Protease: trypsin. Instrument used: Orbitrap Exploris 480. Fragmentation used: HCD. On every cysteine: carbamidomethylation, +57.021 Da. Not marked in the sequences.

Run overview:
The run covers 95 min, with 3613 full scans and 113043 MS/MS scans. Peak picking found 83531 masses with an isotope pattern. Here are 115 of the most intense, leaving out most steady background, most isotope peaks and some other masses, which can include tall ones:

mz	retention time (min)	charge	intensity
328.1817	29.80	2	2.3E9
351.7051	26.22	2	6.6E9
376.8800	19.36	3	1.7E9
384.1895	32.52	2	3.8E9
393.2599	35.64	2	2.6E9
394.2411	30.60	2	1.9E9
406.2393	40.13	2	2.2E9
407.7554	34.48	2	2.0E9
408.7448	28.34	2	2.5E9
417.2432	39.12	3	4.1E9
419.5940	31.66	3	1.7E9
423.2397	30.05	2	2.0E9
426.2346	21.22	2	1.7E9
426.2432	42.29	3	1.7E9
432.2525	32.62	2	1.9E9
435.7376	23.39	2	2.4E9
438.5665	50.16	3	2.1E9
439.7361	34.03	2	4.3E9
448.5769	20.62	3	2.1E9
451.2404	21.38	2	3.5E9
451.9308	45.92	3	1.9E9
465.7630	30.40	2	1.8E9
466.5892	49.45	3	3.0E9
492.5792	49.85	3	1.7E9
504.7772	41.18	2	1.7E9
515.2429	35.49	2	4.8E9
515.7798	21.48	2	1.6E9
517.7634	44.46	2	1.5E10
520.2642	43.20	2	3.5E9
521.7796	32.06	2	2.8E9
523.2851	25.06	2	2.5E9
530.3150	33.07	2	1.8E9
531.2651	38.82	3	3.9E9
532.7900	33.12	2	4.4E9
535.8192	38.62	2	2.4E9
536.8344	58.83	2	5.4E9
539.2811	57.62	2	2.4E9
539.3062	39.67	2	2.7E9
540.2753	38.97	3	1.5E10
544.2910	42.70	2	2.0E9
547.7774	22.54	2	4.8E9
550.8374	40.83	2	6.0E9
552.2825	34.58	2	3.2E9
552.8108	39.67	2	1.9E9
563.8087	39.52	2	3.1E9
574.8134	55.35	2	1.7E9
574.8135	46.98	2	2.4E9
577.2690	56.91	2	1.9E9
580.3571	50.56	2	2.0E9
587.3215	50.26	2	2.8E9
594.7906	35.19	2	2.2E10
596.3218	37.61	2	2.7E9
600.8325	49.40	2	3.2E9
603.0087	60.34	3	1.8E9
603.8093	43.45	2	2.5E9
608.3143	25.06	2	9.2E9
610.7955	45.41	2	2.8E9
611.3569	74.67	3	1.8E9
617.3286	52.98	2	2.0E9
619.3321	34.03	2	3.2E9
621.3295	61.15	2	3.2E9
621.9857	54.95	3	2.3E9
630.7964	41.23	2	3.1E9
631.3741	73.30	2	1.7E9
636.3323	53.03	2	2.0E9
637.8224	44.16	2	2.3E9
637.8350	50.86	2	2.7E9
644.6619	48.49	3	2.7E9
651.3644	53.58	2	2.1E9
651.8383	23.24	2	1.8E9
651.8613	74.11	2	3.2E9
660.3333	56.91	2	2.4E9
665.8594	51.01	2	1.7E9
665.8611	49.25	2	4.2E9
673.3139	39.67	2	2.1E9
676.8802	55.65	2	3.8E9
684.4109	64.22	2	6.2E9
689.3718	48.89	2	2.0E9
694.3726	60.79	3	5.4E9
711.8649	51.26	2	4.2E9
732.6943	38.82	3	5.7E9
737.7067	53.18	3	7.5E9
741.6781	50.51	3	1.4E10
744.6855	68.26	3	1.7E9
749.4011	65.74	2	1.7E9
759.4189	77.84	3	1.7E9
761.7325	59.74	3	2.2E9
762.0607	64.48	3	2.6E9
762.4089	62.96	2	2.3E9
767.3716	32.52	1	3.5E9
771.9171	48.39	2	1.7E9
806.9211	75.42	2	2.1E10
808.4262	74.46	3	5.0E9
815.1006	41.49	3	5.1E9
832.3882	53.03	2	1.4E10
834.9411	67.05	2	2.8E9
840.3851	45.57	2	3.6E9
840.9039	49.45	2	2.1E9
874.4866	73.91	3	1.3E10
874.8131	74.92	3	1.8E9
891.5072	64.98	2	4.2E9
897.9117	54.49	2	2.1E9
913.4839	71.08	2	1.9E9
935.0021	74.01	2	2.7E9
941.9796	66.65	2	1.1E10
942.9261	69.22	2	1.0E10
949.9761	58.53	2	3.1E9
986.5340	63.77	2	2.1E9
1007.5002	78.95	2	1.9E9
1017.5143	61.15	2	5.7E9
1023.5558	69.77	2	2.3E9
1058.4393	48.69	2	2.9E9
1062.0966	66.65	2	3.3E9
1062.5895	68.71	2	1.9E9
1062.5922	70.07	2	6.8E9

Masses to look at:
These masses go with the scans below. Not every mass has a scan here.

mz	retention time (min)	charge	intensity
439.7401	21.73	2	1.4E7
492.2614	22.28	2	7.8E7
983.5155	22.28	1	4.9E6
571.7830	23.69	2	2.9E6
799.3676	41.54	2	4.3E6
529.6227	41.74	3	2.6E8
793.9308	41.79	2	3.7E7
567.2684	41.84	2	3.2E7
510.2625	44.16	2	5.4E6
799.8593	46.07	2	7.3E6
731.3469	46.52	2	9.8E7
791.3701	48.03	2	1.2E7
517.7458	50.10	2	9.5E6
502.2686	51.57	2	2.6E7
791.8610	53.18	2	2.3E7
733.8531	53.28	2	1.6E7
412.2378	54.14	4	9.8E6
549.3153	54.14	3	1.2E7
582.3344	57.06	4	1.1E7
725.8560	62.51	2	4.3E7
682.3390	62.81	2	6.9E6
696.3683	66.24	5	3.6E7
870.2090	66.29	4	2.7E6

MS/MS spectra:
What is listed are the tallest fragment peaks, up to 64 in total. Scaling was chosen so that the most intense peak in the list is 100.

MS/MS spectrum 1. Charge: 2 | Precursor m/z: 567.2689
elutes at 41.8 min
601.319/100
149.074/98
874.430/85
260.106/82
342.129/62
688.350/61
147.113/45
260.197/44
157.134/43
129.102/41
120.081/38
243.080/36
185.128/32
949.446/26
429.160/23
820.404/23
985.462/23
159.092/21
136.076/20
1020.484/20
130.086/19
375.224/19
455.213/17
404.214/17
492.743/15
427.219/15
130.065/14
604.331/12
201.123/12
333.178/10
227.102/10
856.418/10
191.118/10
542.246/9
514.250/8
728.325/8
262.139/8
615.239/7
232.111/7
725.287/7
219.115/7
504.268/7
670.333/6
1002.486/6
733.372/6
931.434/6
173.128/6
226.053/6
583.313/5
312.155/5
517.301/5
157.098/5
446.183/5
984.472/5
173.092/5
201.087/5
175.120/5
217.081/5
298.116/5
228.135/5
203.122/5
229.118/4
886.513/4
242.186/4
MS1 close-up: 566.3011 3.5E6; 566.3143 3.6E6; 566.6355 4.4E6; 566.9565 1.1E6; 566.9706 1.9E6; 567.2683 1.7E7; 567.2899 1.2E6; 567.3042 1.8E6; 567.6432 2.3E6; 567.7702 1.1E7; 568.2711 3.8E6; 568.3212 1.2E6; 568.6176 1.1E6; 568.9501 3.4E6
Fragment annotation: 147.11 y(1), 260.20 y(2), 375.22 y(3), 504.27 y(4), 601.32 y(5), 688.35 y(6), 874.43 y(7), 1002.49 y(8), 260.11 b(2), 446.18 b(3), 129.10 y(1)-H2O, 130.09 y(1)-NH3, 242.19 y(2)-H2O, 583.31 y(5)-H2O, 856.42 y(7)-H2O, 984.47 y(8)-H2O, 985.46 y(8)-NH3, 492.74 y(8)-H2O^2, 243.08 b(2)-NH3, 429.16 b(3)-NH3, 232.11 a(2), 201.12 internal DI-CO, 227.10 internal PE, 229.12 internal DI, 342.13 internal PED, 455.21 internal PEDI, 159.09 imm(W)
Top hit: MQWSPEDIK
Probability: 99%

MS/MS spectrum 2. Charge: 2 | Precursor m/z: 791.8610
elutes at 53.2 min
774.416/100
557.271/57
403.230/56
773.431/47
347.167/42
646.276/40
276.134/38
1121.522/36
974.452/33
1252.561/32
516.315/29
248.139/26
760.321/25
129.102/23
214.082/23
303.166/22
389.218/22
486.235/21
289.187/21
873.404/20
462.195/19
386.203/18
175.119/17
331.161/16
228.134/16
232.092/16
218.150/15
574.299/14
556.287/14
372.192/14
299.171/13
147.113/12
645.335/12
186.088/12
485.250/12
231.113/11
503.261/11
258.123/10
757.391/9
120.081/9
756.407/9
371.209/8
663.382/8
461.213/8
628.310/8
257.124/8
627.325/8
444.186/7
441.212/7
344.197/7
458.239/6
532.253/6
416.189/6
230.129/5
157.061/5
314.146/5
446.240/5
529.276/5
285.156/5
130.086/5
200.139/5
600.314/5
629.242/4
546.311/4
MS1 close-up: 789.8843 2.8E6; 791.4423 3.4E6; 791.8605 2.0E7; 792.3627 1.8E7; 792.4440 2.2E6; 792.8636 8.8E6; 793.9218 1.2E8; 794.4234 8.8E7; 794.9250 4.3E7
Fragment annotation: 175.12 y(1), 347.17 y(3), 646.28 y(6), 760.32 y(7), 873.40 y(8), 974.45 y(9), 1252.56 y(11), 232.09 b(3), 331.16 b(4), 1121.52 b(11), 157.06 b(2)-H2O, 214.08 b(3)-H2O, 444.19 b(5)-H2O, 303.17 a(4), 120.08 imm(F)
Top hit: SSGVMFTLNPSN[Deamidated]GDR
Probability: 90%

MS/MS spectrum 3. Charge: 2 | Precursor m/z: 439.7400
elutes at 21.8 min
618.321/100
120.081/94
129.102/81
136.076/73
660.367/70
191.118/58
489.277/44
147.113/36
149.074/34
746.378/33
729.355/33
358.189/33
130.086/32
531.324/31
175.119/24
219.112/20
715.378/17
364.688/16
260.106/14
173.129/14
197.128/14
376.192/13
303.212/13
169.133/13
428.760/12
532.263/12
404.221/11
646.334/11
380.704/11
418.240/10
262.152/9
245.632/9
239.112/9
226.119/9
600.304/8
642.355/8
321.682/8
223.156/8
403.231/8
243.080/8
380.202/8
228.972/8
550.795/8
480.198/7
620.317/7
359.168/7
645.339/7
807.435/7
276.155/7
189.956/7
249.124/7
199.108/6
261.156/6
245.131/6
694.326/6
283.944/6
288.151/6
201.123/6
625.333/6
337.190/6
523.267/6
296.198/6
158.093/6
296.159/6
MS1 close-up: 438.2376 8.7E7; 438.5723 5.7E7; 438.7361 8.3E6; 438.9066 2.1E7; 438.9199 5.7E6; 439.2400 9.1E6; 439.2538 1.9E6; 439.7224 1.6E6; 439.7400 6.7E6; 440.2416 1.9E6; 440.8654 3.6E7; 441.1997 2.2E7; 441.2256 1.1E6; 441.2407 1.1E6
Fragment annotation: 147.11 y(1), 303.21 y(2), 418.24 y(3), 531.32 y(4), 660.37 y(5), 807.44 y(6), 404.22 y(6)^2, 219.11 b(2), 129.10 y(1)-H2O, 130.09 y(1)-NH3, 642.36 y(5)-H2O, 321.68 y(5)-H2O^2, 191.12 a(2), 120.08 imm(F)
Top hit: AFELDRK
Probability: 99%

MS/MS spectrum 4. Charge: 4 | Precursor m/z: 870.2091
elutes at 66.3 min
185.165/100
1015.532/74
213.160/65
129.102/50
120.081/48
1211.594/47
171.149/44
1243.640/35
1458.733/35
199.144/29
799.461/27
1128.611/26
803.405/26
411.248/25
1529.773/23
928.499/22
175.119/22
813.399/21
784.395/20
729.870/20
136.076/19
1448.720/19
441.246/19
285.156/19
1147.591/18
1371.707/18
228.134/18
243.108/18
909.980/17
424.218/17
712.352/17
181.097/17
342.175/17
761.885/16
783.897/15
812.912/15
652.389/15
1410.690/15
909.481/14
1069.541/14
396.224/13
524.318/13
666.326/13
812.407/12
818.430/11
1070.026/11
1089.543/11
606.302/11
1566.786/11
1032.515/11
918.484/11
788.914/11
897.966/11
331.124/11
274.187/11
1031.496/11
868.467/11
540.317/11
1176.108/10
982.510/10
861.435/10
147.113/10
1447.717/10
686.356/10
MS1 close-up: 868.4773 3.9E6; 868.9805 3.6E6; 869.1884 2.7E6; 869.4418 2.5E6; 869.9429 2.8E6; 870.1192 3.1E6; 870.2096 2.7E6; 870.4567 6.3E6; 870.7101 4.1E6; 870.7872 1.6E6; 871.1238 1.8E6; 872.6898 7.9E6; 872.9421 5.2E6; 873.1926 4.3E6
Fragment annotation: 175.12 y(1), 274.19 y(2), 411.25 y(3), 652.39 y(5), 799.46 y(6), 928.50 y(7), 1015.53 y(8), 1128.61 y(9), 1243.64 y(10), 1371.71 y(11), 686.36 y(11)^2, 1458.73 y(12), 729.87 y(12)^2, 1529.77 y(13), 213.16 b(2), 761.89 b(14)^2, 818.43 b(15)^2, 918.48 b(17)^2, 1448.72 b(13)-NH3, 909.48 b(17)-H2O^2, 909.98 b(17)-NH3^2, 185.17 a(2), 331.12 internal SQD, 120.08 imm(F)
Top hit: VLFSEVSPRPHDTGLVTLASQDISEFQIHVR
Probability: 99%

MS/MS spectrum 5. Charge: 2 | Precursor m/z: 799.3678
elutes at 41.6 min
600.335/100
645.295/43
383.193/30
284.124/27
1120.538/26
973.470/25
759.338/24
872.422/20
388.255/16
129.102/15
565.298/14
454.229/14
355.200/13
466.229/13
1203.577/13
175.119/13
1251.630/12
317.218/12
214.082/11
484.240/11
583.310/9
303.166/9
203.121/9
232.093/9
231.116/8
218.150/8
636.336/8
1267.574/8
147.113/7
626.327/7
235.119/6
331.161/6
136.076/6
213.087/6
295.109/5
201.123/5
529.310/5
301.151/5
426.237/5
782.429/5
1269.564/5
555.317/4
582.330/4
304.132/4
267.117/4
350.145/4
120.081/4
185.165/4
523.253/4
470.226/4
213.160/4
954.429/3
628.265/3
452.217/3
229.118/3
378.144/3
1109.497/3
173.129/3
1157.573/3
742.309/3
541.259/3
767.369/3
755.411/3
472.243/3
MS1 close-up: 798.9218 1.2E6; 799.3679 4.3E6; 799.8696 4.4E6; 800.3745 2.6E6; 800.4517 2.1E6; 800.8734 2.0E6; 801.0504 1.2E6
Relative to scan 2, this peptide measures about 15.01 Da heavier. Shared peaks include scan 2's b(3), b(4) and y(1). Moved by the same mass: scan 2's y(11) to 1267.57.
Fragment annotation: 175.12 y(1), 645.30 y(6), 759.34 y(7), 872.42 y(8), 973.47 y(9), 1120.54 y(10), 1267.57 y(11), 232.09 b(3), 331.16 b(4), 628.27 y(6)-NH3, 742.31 y(7)-NH3, 1203.58 y(11)-CH4SO, 214.08 b(3)-H2O, 303.17 a(4), 767.37 parent-CH4SO^2, 304.13 internal GVM[Oxidation], 426.24 internal TLNP, 120.08 imm(F)
Top hit: SSGVM[Oxidation]FTLNPSNGDR
Probability: 99%

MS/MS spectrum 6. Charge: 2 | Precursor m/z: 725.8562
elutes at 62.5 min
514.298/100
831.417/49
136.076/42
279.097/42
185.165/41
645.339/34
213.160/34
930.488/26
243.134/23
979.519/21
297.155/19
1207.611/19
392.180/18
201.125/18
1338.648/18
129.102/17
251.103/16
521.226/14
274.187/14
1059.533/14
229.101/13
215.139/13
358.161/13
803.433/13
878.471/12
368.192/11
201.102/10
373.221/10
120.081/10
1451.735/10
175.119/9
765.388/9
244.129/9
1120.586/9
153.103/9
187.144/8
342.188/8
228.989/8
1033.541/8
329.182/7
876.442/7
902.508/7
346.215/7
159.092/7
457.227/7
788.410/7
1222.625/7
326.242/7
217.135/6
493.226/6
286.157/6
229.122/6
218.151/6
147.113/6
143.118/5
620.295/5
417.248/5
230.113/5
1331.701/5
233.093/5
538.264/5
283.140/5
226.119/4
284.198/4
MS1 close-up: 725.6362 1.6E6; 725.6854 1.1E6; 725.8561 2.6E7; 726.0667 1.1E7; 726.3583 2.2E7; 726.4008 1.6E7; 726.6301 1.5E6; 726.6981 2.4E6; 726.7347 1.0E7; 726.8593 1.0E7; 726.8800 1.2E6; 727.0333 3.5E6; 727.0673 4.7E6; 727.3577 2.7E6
Fragment annotation: 147.11 y(1), 218.15 y(2), 346.22 y(3), 417.25 y(4), 514.30 y(5), 645.34 y(6), 831.42 y(7), 930.49 y(8), 1059.53 y(9), 279.10 b(2), 392.18 b(3), 521.23 b(4), 620.30 b(5), 129.10 y(1)-H2O, 201.13 y(2)-NH3, 329.18 y(3)-NH3, 457.23 y(8)-NH3^2, 251.10 a(2), 215.14 internal LE-CO, 229.10 internal MP, 243.13 internal LE, 286.16 internal VW, 297.16 internal PAQ, 358.16 internal DLE, 368.19 internal PAQA, 136.08 imm(Y), 159.09 imm(W)
Top hit: YDLEVWMPAQAK
Probability: 99%

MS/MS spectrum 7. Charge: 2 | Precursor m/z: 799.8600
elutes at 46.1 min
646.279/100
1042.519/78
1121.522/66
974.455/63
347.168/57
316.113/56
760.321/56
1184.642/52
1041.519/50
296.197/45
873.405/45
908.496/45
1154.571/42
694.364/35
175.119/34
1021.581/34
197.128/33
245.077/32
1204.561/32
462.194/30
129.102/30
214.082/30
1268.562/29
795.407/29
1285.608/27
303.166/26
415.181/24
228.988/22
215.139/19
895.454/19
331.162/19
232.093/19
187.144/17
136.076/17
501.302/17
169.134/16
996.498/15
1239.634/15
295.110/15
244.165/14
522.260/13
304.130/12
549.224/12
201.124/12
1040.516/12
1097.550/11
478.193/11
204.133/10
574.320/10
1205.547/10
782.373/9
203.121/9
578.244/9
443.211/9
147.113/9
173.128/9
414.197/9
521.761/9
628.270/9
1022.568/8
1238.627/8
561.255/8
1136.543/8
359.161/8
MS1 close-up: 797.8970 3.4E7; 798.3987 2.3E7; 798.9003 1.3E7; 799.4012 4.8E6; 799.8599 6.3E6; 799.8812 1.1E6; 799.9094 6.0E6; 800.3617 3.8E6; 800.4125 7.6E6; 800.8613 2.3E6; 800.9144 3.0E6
Relative to scan 5, this peptide measures about 0.98 Da heavier. Recurring here: scan 5's b(3), b(4) and y(1). Moved by the same mass: scan 5's y(6) to 646.28, y(7) to 760.32, y(8) to 873.41, y(9) to 974.46, y(10) to 1121.52.
Fragment annotation: 175.12 y(1), 347.17 y(3), 462.19 y(4), 549.22 y(5), 646.28 y(6), 760.32 y(7), 873.41 y(8), 974.46 y(9), 1121.52 y(10), 1268.56 y(11), 232.09 b(3), 331.16 b(4), 478.19 b(5), 628.27 y(6)-H2O, 1204.56 y(11)-CH4SO, 214.08 b(3)-H2O, 414.20 b(5)-CH4SO, 303.17 a(4), 304.13 internal GVM[Oxidation]
Top hit: SSGVM[Oxidation]FTLNPSN[Deamidated]GDR
Probability: 99%

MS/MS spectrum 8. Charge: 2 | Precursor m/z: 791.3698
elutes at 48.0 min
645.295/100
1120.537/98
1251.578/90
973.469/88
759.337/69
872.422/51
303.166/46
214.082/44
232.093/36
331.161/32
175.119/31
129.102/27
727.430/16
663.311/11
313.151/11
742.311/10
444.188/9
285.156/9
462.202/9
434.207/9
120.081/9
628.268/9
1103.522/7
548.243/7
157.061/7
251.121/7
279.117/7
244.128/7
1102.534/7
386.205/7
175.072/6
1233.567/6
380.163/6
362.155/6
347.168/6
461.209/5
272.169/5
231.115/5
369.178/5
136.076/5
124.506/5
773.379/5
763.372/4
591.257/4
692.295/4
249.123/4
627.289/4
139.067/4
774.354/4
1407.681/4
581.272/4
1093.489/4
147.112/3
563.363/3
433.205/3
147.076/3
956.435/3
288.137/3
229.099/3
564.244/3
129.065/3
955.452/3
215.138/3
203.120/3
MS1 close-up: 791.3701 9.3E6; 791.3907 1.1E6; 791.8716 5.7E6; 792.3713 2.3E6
Against scan 2, this peptide measures about 0.98 Da lighter. Recurring here: that scan's b(3), b(4), y(1) and y(3). Shifted by that mass: that scan's y(6) to 645.30, y(7) to 759.34, y(8) to 872.42, y(9) to 973.47, y(11) to 1251.58.
Fragment annotation: 175.12 y(1), 347.17 y(3), 461.21 y(4), 548.24 y(5), 645.30 y(6), 759.34 y(7), 872.42 y(8), 973.47 y(9), 1120.54 y(10), 1251.58 y(11), 1407.68 y(13), 175.07 b(2), 232.09 b(3), 331.16 b(4), 462.20 b(5), 627.29 y(6)-H2O, 628.27 y(6)-NH3, 742.31 y(7)-NH3, 955.45 y(9)-H2O, 956.44 y(9)-NH3, 1102.53 y(10)-H2O, 1233.57 y(11)-H2O, 157.06 b(2)-H2O, 214.08 b(3)-H2O, 313.15 b(4)-H2O, 444.19 b(5)-H2O, 591.26 b(6)-H2O, 1103.52 b(11)-H2O, 147.08 a(2), 303.17 a(4), 434.21 a(5), 203.12 internal VM-CO, 215.14 internal TL, 231.12 internal VM, 244.13 internal SGV, 249.12 internal FT, 251.12 internal MF-CO, 279.12 internal MF, 288.14 internal GVM, 362.16 internal MFT-H2O, 380.16 internal MFT, 120.08 imm(F)
Top hit: SSGVMFTLNPSNGDR
Probability: 99%

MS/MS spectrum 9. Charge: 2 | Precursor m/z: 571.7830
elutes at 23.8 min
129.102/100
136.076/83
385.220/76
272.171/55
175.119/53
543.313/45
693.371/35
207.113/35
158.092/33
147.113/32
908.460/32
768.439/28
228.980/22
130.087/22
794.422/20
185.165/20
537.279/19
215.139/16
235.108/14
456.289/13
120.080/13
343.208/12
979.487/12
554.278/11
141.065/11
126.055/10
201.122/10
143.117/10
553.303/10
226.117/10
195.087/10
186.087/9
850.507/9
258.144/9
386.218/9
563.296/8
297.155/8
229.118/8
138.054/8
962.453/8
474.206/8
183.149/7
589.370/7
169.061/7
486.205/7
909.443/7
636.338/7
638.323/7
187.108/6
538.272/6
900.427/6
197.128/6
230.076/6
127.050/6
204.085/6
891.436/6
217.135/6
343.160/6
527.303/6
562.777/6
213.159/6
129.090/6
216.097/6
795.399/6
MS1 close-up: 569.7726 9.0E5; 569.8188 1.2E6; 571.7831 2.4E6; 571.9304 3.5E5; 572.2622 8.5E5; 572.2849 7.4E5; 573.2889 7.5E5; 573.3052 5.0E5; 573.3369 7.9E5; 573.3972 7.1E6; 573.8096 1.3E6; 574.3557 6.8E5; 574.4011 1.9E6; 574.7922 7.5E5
Fragment annotation: 175.12 y(1), 537.28 y(4), 636.34 y(5), 693.37 y(6), 794.42 y(7), 908.46 y(8), 979.49 y(9), 235.11 b(2), 158.09 y(1)-NH3, 891.44 y(8)-NH3, 207.11 a(2), 562.78 parent-H2O^2, 258.14 internal TGV, 136.08 imm(Y)
Top hit: YANTGVAQYR
Probability: 99%

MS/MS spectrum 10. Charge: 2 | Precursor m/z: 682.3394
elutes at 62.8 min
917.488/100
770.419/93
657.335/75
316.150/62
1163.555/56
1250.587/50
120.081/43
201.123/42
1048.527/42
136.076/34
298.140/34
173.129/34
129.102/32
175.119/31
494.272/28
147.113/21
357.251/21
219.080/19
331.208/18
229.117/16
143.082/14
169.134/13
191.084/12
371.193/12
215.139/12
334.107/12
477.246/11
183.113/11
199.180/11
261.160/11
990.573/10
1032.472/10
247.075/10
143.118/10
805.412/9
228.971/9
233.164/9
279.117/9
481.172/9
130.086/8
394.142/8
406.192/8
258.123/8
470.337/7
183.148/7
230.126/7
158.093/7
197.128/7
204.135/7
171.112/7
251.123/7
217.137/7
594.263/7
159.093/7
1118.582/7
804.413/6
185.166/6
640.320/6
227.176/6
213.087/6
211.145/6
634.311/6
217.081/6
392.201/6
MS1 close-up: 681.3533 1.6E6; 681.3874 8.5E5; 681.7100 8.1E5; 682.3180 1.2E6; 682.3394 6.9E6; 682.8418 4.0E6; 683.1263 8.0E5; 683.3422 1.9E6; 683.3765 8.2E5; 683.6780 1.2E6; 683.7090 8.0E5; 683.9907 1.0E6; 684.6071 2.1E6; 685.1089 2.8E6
Fragment annotation: 175.12 y(1), 331.21 y(3), 494.27 y(4), 657.34 y(5), 770.42 y(6), 917.49 y(7), 1048.53 y(8), 1163.56 y(9), 1250.59 y(10), 201.12 b(2), 316.15 b(3), 594.26 b(5), 158.09 y(1)-NH3, 477.25 y(4)-NH3, 183.11 b(2)-H2O, 298.14 b(3)-H2O, 173.13 a(2), 219.08 internal DM-CO, 233.16 internal FL-CO, 247.08 internal DM, 251.12 internal MF-CO, 261.16 internal FL, 279.12 internal MF, 334.11 internal SDM, 392.20 internal MFL, 394.14 internal DMF, 481.17 internal SDMF, 120.08 imm(F), 136.08 imm(Y)
Top hit: ISDMFLYYGVR
Probability: 99%

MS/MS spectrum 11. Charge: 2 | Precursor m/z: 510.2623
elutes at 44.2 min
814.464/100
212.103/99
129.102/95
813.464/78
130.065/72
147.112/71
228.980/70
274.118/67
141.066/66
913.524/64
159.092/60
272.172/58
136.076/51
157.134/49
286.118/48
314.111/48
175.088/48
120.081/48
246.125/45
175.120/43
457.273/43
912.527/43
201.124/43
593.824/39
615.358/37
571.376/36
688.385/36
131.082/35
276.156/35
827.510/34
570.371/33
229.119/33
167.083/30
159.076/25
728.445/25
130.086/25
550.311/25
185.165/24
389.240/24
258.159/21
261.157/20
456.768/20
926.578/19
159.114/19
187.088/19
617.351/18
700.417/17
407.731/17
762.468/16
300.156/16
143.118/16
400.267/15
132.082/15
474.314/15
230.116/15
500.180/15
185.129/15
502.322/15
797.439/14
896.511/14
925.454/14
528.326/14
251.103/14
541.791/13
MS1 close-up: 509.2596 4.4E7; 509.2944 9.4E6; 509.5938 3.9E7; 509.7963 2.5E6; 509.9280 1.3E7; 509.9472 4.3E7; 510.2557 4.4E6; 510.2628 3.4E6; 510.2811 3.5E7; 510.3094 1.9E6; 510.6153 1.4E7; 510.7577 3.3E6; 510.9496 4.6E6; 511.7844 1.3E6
Fragment annotation: nothing assigned
Top hit: no confident match

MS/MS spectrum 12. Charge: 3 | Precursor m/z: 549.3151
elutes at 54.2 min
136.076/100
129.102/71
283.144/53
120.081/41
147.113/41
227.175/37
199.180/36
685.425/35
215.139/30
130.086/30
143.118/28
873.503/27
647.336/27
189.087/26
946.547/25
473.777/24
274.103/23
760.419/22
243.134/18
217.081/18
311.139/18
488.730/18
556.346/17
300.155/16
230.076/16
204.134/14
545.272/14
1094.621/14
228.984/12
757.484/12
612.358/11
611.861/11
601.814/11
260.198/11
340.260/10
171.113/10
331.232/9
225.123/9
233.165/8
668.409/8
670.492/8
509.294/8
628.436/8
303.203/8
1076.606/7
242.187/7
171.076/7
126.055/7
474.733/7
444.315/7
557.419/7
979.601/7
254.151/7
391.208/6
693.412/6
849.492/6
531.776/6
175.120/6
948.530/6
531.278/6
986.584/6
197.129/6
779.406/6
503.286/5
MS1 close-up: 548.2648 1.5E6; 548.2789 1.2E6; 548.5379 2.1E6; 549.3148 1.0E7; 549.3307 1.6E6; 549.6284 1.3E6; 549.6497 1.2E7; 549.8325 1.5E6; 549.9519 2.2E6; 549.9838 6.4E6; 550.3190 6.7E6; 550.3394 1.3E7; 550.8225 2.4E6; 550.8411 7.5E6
Fragment annotation: 147.11 y(1), 260.20 y(2), 331.23 y(3), 444.32 y(4), 670.49 y(6), 979.60 y(9), 1094.62 y(10), 611.86 y(11)^2, 668.41 y(12)^2, 311.14 b(2), 488.73 b(8)^2, 545.27 b(9)^2, 601.81 b(10)^2, 129.10 y(1)-H2O, 130.09 y(1)-NH3, 242.19 y(2)-H2O, 1076.61 y(10)-H2O, 283.14 a(2), 340.26 internal LLL, 120.08 imm(F), 136.08 imm(Y), 612.36 y(11)^2 13C
Top hit: YFLKDN[Deamidated]GHLLLAIK
Probability: 98%

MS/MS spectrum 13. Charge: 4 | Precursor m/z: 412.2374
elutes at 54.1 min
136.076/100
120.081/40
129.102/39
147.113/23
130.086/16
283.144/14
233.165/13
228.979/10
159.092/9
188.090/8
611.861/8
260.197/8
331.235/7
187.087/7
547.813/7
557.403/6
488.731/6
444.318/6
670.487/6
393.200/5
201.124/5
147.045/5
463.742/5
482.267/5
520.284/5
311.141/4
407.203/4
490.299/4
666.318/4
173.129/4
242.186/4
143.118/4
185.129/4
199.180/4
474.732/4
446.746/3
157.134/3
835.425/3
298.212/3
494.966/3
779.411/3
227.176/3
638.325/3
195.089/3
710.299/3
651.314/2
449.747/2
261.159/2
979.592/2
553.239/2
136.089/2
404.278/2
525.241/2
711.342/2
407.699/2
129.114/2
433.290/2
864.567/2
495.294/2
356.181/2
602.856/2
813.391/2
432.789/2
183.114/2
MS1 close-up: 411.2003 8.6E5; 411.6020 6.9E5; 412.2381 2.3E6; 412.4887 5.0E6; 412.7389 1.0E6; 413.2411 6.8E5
Same neutral mass as scan 12, at another charge and at about the same time. Shared peaks include scan 12's b(8)^2, y(1), y(2), y(3), y(4), y(6), y(9) and y(11)^2.
Fragment annotation: 147.11 y(1), 260.20 y(2), 331.24 y(3), 444.32 y(4), 557.40 y(5), 670.49 y(6), 404.28 y(7)^2, 864.57 y(8), 432.79 y(8)^2, 979.59 y(9), 490.30 y(9)^2, 547.81 y(10)^2, 611.86 y(11)^2, 494.97 y(13)^3, 311.14 b(2), 488.73 b(8)^2, 129.10 y(1)-H2O, 130.09 y(1)-NH3, 242.19 y(2)-H2O, 602.86 y(11)-H2O^2, 283.14 a(2), 157.13 internal LA-CO, 185.13 internal LA, 195.09 internal GH, 199.18 internal LL-CO, 227.18 internal LL, 233.17 internal FL-CO, 261.16 internal FL, 298.21 internal LLA, 120.08 imm(F), 136.08 imm(Y), 433.29 y(8)^2 13C
Top hit: YFLKDN[Deamidated]GHLLLAIK
Probability: 99%

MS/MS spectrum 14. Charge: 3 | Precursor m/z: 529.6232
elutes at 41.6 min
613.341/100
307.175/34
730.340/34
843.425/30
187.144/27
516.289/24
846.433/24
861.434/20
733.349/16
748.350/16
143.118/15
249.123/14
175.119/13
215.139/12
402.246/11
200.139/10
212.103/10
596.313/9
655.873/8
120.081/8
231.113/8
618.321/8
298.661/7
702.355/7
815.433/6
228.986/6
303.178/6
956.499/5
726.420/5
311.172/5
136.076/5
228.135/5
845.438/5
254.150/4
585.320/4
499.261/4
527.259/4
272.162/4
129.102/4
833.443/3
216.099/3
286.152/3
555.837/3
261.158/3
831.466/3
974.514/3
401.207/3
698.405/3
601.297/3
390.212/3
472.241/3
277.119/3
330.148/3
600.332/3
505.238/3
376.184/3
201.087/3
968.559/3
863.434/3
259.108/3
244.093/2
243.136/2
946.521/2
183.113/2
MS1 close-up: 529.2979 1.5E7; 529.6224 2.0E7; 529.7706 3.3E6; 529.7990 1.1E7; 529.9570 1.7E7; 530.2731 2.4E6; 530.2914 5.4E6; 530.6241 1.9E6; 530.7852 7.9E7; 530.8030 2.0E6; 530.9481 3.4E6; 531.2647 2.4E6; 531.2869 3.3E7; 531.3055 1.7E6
Fragment annotation: 175.12 y(1), 303.18 y(2), 402.25 y(3), 516.29 y(4), 613.34 y(5), 307.18 y(5)^2, 726.42 y(6), 968.56 y(8), 555.84 y(9)^2, 655.87 y(11)^2, 277.12 b(2), 748.35 b(6), 861.43 b(7), 974.51 b(8), 286.15 y(2)-NH3, 499.26 y(4)-NH3, 596.31 y(5)-NH3, 298.66 y(5)-NH3^2, 259.11 b(2)-H2O, 330.15 b(3)-H2O, 601.30 b(5)-H2O, 730.34 b(6)-H2O, 843.43 b(7)-H2O, 956.50 b(8)-H2O, 249.12 a(2), 833.44 a(7), 946.52 a(8), 200.14 internal VQ-CO, 201.09 internal AE, 212.10 internal PN, 215.14 internal EL-CO, 228.14 internal VQ, 243.14 internal EL, 254.15 internal EK[Methyl]-H2O, 272.16 internal EK[Methyl], 311.17 internal PNV, 472.24 internal AEK[Methyl]E, 120.08 imm(F)
Top hit: EFAEK[Methyl]ELLPNVQR
Probability: 85%

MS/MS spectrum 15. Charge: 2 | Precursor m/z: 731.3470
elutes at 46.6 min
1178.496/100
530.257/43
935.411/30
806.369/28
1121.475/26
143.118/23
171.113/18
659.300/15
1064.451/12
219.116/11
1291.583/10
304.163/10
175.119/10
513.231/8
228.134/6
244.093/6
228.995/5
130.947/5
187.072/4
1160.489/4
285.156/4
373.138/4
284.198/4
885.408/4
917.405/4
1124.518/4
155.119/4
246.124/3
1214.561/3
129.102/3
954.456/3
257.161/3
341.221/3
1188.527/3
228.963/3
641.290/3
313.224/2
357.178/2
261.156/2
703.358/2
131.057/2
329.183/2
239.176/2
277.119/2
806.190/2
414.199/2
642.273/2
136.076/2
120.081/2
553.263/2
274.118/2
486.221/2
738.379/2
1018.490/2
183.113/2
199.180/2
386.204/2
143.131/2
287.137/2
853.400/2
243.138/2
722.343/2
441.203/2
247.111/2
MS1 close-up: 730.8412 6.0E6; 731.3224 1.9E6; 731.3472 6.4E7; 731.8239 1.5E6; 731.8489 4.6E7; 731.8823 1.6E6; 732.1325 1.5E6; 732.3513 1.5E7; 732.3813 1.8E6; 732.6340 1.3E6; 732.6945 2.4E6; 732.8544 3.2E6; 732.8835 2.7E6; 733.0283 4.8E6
Fragment annotation: 175.12 y(1), 304.16 y(2), 530.26 y(4), 659.30 y(5), 806.37 y(6), 935.41 y(7), 1064.45 y(8), 1121.48 y(9), 1178.50 y(10), 1291.58 y(11), 171.11 b(2), 284.20 b(3), 341.22 b(4), 287.14 y(2)-NH3, 513.23 y(4)-NH3, 641.29 y(5)-H2O, 642.27 y(5)-NH3, 917.41 y(7)-H2O, 1160.49 y(10)-H2O, 143.12 a(2), 313.22 a(4), 722.34 parent-H2O^2, 187.07 internal GE, 228.13 internal IGG, 244.09 internal GGE, 277.12 internal EF, 357.18 internal IGGE, 373.14 internal GGEE, 120.08 imm(F)
Top hit: GLIGGEEFEPEER
Probability: 99%

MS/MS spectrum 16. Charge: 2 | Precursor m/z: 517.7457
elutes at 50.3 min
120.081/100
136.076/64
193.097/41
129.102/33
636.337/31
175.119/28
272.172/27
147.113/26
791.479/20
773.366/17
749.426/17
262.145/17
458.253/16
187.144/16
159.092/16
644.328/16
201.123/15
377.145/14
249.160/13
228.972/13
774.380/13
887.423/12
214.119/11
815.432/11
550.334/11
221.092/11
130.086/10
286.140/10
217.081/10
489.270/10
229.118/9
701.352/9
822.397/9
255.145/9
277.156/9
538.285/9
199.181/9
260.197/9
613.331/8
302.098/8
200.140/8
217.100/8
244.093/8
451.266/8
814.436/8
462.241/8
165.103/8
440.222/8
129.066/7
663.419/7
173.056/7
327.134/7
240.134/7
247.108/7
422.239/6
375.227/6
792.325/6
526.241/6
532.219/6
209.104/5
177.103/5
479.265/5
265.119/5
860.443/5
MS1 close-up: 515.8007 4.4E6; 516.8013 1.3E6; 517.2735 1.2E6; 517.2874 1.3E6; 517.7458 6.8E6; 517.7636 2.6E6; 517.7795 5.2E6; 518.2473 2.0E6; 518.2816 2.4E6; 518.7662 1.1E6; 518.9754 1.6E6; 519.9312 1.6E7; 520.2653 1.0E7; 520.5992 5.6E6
Fragment annotation: 175.12 y(1), 272.17 y(2), 458.25 y(3), 644.33 y(4), 773.37 y(5), 887.42 y(6), 255.15 y(2)-NH3, 120.08 imm(F), 159.09 imm(W)
Top hit: FNEWWPR
Probability: 99%

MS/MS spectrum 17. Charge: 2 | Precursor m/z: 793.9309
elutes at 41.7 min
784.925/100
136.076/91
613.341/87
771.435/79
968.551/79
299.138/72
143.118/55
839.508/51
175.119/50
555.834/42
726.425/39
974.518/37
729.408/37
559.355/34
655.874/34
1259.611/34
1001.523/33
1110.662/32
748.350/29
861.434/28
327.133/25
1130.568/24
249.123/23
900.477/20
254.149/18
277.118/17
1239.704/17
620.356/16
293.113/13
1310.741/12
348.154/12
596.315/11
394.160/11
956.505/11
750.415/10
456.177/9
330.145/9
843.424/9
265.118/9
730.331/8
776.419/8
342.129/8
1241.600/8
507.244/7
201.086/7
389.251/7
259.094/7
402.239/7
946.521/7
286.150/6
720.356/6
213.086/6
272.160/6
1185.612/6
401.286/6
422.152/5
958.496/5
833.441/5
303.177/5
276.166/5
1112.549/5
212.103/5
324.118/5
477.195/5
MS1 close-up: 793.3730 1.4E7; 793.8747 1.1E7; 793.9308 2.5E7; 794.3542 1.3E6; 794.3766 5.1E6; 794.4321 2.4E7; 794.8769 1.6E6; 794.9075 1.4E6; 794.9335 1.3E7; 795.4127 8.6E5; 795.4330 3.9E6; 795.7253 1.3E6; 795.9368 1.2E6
Same neutral mass as scan 14, in a different charge state and at about the same time. Shared peaks include scan 14's b(8), y(1), y(2), y(5), y(6), y(8), y(9)^2 and y(11)^2.
Fragment annotation: 175.12 y(1), 303.18 y(2), 613.34 y(5), 726.43 y(6), 839.51 y(7), 968.55 y(8), 1110.66 y(9), 555.83 y(9)^2, 1239.70 y(10), 620.36 y(10)^2, 1310.74 y(11), 655.87 y(11)^2, 729.41 y(12)^2, 277.12 b(2), 348.15 b(3), 477.20 b(4), 748.35 b(6), 861.43 b(7), 974.52 b(8), 1185.61 b(10), 286.15 y(2)-NH3, 596.32 y(5)-NH3, 330.15 b(3)-H2O, 843.42 b(7)-H2O, 956.51 b(8)-H2O, 249.12 a(2), 720.36 a(6), 833.44 a(7), 946.52 a(8), 784.93 parent-H2O^2, 201.09 internal AE, 212.10 internal PN, 254.15 internal EK[Methyl]-H2O, 272.16 internal EK[Methyl]
Top hit: EFAEK[Methyl]ELLPNVQR
Probability: 90%

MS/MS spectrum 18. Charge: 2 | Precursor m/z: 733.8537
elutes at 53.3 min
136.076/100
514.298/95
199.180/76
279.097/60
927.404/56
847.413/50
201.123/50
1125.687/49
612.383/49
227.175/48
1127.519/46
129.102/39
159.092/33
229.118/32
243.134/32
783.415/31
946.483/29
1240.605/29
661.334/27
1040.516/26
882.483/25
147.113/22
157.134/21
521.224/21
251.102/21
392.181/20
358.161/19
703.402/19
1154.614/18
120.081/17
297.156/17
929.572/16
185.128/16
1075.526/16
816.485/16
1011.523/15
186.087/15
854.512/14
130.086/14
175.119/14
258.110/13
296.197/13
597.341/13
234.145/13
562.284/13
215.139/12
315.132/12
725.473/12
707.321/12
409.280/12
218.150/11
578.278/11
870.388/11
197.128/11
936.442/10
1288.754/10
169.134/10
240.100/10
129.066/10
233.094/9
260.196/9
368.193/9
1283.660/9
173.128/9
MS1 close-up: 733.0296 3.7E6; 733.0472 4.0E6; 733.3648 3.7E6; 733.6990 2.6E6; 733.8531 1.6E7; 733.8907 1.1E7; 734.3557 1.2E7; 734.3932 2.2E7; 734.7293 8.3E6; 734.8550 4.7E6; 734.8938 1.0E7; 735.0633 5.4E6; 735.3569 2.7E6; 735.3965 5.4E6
Against scan 6, the neutral mass is about 16.00 Da heavier. Shared peaks include scan 6's b(2), b(3), b(4), y(1), y(2) and y(5). Shifted by that mass: scan 6's y(6) to 661.33, y(7) to 847.41, y(8) to 946.48, y(9) to 1075.53.
Fragment annotation: 147.11 y(1), 218.15 y(2), 514.30 y(5), 661.33 y(6), 847.41 y(7), 946.48 y(8), 1075.53 y(9), 279.10 b(2), 392.18 b(3), 521.22 b(4), 129.10 y(1)-H2O, 130.09 y(1)-NH3, 201.12 y(2)-NH3, 783.42 y(7)-CH4SO, 882.48 y(8)-CH4SO, 1011.52 y(9)-CH4SO, 251.10 a(2), 297.16 internal PAQ, 358.16 internal DLE, 368.19 internal PAQA, 136.08 imm(Y), 159.09 imm(W)
Top hit: YDLEVWM[Oxidation]PAQAK
Probability: 99%

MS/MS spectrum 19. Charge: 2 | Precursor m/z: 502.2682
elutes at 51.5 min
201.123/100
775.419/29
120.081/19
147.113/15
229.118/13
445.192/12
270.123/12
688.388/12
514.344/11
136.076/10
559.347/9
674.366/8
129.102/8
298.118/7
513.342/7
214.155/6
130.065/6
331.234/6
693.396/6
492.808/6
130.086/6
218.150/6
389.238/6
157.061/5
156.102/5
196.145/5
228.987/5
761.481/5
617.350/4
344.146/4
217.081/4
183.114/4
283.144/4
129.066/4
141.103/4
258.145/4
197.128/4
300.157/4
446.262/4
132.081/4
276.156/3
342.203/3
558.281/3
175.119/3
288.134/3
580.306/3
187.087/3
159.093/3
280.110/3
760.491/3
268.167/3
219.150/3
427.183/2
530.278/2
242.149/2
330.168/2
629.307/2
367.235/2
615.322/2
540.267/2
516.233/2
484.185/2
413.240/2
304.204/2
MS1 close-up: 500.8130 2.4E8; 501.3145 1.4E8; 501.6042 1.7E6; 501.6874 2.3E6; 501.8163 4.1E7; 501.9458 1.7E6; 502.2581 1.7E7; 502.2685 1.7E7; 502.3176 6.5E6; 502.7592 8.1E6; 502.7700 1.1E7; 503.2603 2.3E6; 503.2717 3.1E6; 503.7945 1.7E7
Fragment annotation: nothing assigned
Top hit: no reliable match

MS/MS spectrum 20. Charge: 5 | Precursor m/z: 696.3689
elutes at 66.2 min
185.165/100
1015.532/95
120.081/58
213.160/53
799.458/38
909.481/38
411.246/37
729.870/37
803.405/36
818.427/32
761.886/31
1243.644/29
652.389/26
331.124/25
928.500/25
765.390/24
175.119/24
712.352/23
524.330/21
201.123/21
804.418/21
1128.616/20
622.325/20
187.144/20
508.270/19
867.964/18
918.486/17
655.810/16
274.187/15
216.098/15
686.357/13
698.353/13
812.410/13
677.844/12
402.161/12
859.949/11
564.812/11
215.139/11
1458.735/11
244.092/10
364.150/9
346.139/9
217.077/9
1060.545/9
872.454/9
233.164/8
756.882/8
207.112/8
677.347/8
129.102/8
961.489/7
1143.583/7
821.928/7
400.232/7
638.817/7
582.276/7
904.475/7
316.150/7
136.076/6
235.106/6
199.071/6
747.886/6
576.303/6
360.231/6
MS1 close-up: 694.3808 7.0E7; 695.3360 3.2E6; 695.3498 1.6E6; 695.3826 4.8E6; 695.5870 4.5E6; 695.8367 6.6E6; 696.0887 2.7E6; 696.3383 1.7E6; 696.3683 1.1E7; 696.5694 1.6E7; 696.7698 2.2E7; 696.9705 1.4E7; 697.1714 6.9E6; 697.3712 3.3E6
The same neutral mass as scan 4, in a different charge state and at about the same time. The peaks in common include that scan's y(6), y(7), y(8), y(9), y(10), y(11)^2, y(12) and y(12)^2.
Fragment annotation: 175.12 y(1), 274.19 y(2), 411.25 y(3), 524.33 y(4), 652.39 y(5), 799.46 y(6), 400.23 y(6)^2, 928.50 y(7), 1015.53 y(8), 508.27 y(8)^2, 1128.62 y(9), 564.81 y(9)^2, 1243.64 y(10), 622.33 y(10)^2, 686.36 y(11)^2, 1458.74 y(12), 729.87 y(12)^2, 765.39 y(13)^2, 821.93 y(14)^2, 872.45 y(15)^2, 213.16 b(2), 360.23 b(3), 576.30 b(5), 761.89 b(14)^2, 818.43 b(15)^2, 867.96 b(16)^2, 918.49 b(17)^2, 677.35 y(11)-H2O^2, 677.84 y(11)-NH3^2, 756.88 y(13)-NH3^2, 909.48 b(17)-H2O^2, 185.17 a(2), 187.14 internal TL-CO, 201.12 internal VT, 207.11 internal FS-CO, 215.14 internal TL, 216.10 internal SQ, 235.11 internal FS, 244.09 internal QD, 316.15 internal SEV, 331.12 internal SQD, 346.14 internal FSE-H2O, 364.15 internal FSE, 402.16 internal ASQD, 120.08 imm(F)
Top hit: VLFSEVSPRPHDTGLVTLASQDISEFQIHVR
Probability: 99%

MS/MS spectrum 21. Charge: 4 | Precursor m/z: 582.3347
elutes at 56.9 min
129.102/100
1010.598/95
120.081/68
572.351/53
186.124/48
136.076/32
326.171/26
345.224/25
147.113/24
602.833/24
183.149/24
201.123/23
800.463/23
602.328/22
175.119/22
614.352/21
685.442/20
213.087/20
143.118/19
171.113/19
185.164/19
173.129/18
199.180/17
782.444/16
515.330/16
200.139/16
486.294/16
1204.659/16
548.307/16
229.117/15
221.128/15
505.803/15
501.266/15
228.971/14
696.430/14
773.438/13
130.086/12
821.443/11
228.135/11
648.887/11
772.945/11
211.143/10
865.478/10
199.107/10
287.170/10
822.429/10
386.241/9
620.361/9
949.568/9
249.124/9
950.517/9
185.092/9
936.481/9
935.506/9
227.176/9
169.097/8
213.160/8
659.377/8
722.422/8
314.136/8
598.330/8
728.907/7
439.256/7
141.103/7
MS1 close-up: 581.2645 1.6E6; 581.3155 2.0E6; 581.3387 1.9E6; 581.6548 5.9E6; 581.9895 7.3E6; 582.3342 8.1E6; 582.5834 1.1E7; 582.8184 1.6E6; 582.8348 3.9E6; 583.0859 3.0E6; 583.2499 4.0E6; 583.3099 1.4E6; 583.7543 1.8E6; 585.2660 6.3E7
Fragment annotation: 175.12 y(1), 345.22 y(3), 515.33 y(5), 572.35 y(6), 685.44 y(7), 800.46 y(8), 1010.60 y(10), 505.80 y(10)^2, 648.89 y(13)^2, 722.42 y(14)^2, 772.95 y(15)^2, 201.12 b(2), 386.24 b(4), 614.35 b(6), 782.44 b(8), 821.44 b(16)^2, 865.48 b(9)-H2O, 173.13 a(2), 228.14 internal LGG, 287.17 internal TGK, 326.17 internal IDP, 439.26 internal PIDL, 120.08 imm(F)
Top hit: ISGKIDPATFTGKPIDLGGLAVR
Probability: 99%

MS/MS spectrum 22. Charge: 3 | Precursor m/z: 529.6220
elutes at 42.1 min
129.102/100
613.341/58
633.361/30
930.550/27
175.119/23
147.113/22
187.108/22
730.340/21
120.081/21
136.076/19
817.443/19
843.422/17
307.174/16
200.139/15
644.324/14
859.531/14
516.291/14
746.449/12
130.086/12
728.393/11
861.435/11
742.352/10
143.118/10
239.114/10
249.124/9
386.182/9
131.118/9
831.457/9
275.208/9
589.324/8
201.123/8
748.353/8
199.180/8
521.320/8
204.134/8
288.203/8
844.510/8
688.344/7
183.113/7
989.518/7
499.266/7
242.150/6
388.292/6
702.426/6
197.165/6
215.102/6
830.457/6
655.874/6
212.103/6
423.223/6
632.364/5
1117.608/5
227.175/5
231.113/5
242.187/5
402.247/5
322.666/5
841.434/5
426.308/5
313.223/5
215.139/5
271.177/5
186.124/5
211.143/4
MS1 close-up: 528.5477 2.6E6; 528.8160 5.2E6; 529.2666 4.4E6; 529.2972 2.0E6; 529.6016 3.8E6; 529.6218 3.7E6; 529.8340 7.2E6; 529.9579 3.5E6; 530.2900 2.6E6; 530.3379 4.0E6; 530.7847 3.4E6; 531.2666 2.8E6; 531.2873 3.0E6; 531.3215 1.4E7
The same neutral mass as scan 17, in a different charge state and at about the same time. Recurring here: scan 17's b(6), b(7), y(1), y(5) and y(11)^2.
Fragment annotation: 175.12 y(1), 402.25 y(3), 516.29 y(4), 613.34 y(5), 307.17 y(5)^2, 655.87 y(11)^2, 748.35 b(6), 861.44 b(7), 499.27 y(4)-NH3, 730.34 b(6)-H2O, 843.42 b(7)-H2O, 249.12 a(2), 120.08 imm(F)
Top hit: EFAEK[Methyl]ELLPNVQR
Probability: 50%
Other contenders: EFAE[Methyl]KELLPNVQR (confidence 15%); EFAEKE[Methyl]LLPNVQR (confidence 15%)
The fragments leave the site open.

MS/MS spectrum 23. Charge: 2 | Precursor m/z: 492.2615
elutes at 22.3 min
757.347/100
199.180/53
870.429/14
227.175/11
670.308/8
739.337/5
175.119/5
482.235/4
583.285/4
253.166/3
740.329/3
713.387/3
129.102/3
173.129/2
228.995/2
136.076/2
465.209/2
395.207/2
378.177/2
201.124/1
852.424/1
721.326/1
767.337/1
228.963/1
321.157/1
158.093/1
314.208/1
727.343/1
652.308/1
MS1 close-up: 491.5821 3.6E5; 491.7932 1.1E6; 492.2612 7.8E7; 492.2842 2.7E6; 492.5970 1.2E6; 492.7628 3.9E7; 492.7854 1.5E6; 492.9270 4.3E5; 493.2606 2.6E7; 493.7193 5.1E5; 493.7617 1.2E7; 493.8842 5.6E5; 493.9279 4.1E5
Fragment annotation: 175.12 y(1), 395.21 y(3), 482.24 y(4), 583.29 y(5), 670.31 y(6), 757.35 y(7), 870.43 y(8), 227.18 b(2), 314.21 b(3), 158.09 y(1)-NH3, 321.16 y(2)-NH3, 378.18 y(3)-NH3, 465.21 y(4)-NH3, 652.31 y(6)-H2O, 739.34 y(7)-H2O, 740.33 y(7)-NH3, 852.42 y(8)-H2O, 199.18 a(2), 173.13 internal IS-CO, 201.12 internal IS, 136.08 imm(Y)
Top hit: IISSTSGYR
Probability: 99%

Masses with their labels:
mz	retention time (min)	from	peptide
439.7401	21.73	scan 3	AFELDRK
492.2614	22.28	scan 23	IISSTSGYR
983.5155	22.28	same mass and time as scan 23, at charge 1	IISSTSGYR
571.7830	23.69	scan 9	YANTGVAQYR
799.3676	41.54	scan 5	SSGVM[Oxidation]FTLNPSNGDR
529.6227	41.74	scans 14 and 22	EFAEK[Methyl]ELLPNVQR
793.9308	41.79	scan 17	EFAEK[Methyl]ELLPNVQR
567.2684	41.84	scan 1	MQWSPEDIK
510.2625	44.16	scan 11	unlabelled
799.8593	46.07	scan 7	SSGVM[Oxidation]FTLNPSN[Deamidated]GDR
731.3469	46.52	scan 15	GLIGGEEFEPEER
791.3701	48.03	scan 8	SSGVMFTLNPSNGDR
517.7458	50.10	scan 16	FNEWWPR
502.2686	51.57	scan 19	unlabelled
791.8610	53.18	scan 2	SSGVMFTLNPSN[Deamidated]GDR
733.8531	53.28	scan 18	YDLEVWM[Oxidation]PAQAK
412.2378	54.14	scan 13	YFLKDN[Deamidated]GHLLLAIK
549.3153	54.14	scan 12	YFLKDN[Deamidated]GHLLLAIK
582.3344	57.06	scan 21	ISGKIDPATFTGKPIDLGGLAVR
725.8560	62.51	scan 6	YDLEVWMPAQAK
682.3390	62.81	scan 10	ISDMFLYYGVR
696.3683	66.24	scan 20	VLFSEVSPRPHDTGLVTLASQDISEFQIHVR
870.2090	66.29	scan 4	VLFSEVSPRPHDTGLVTLASQDISEFQIHVR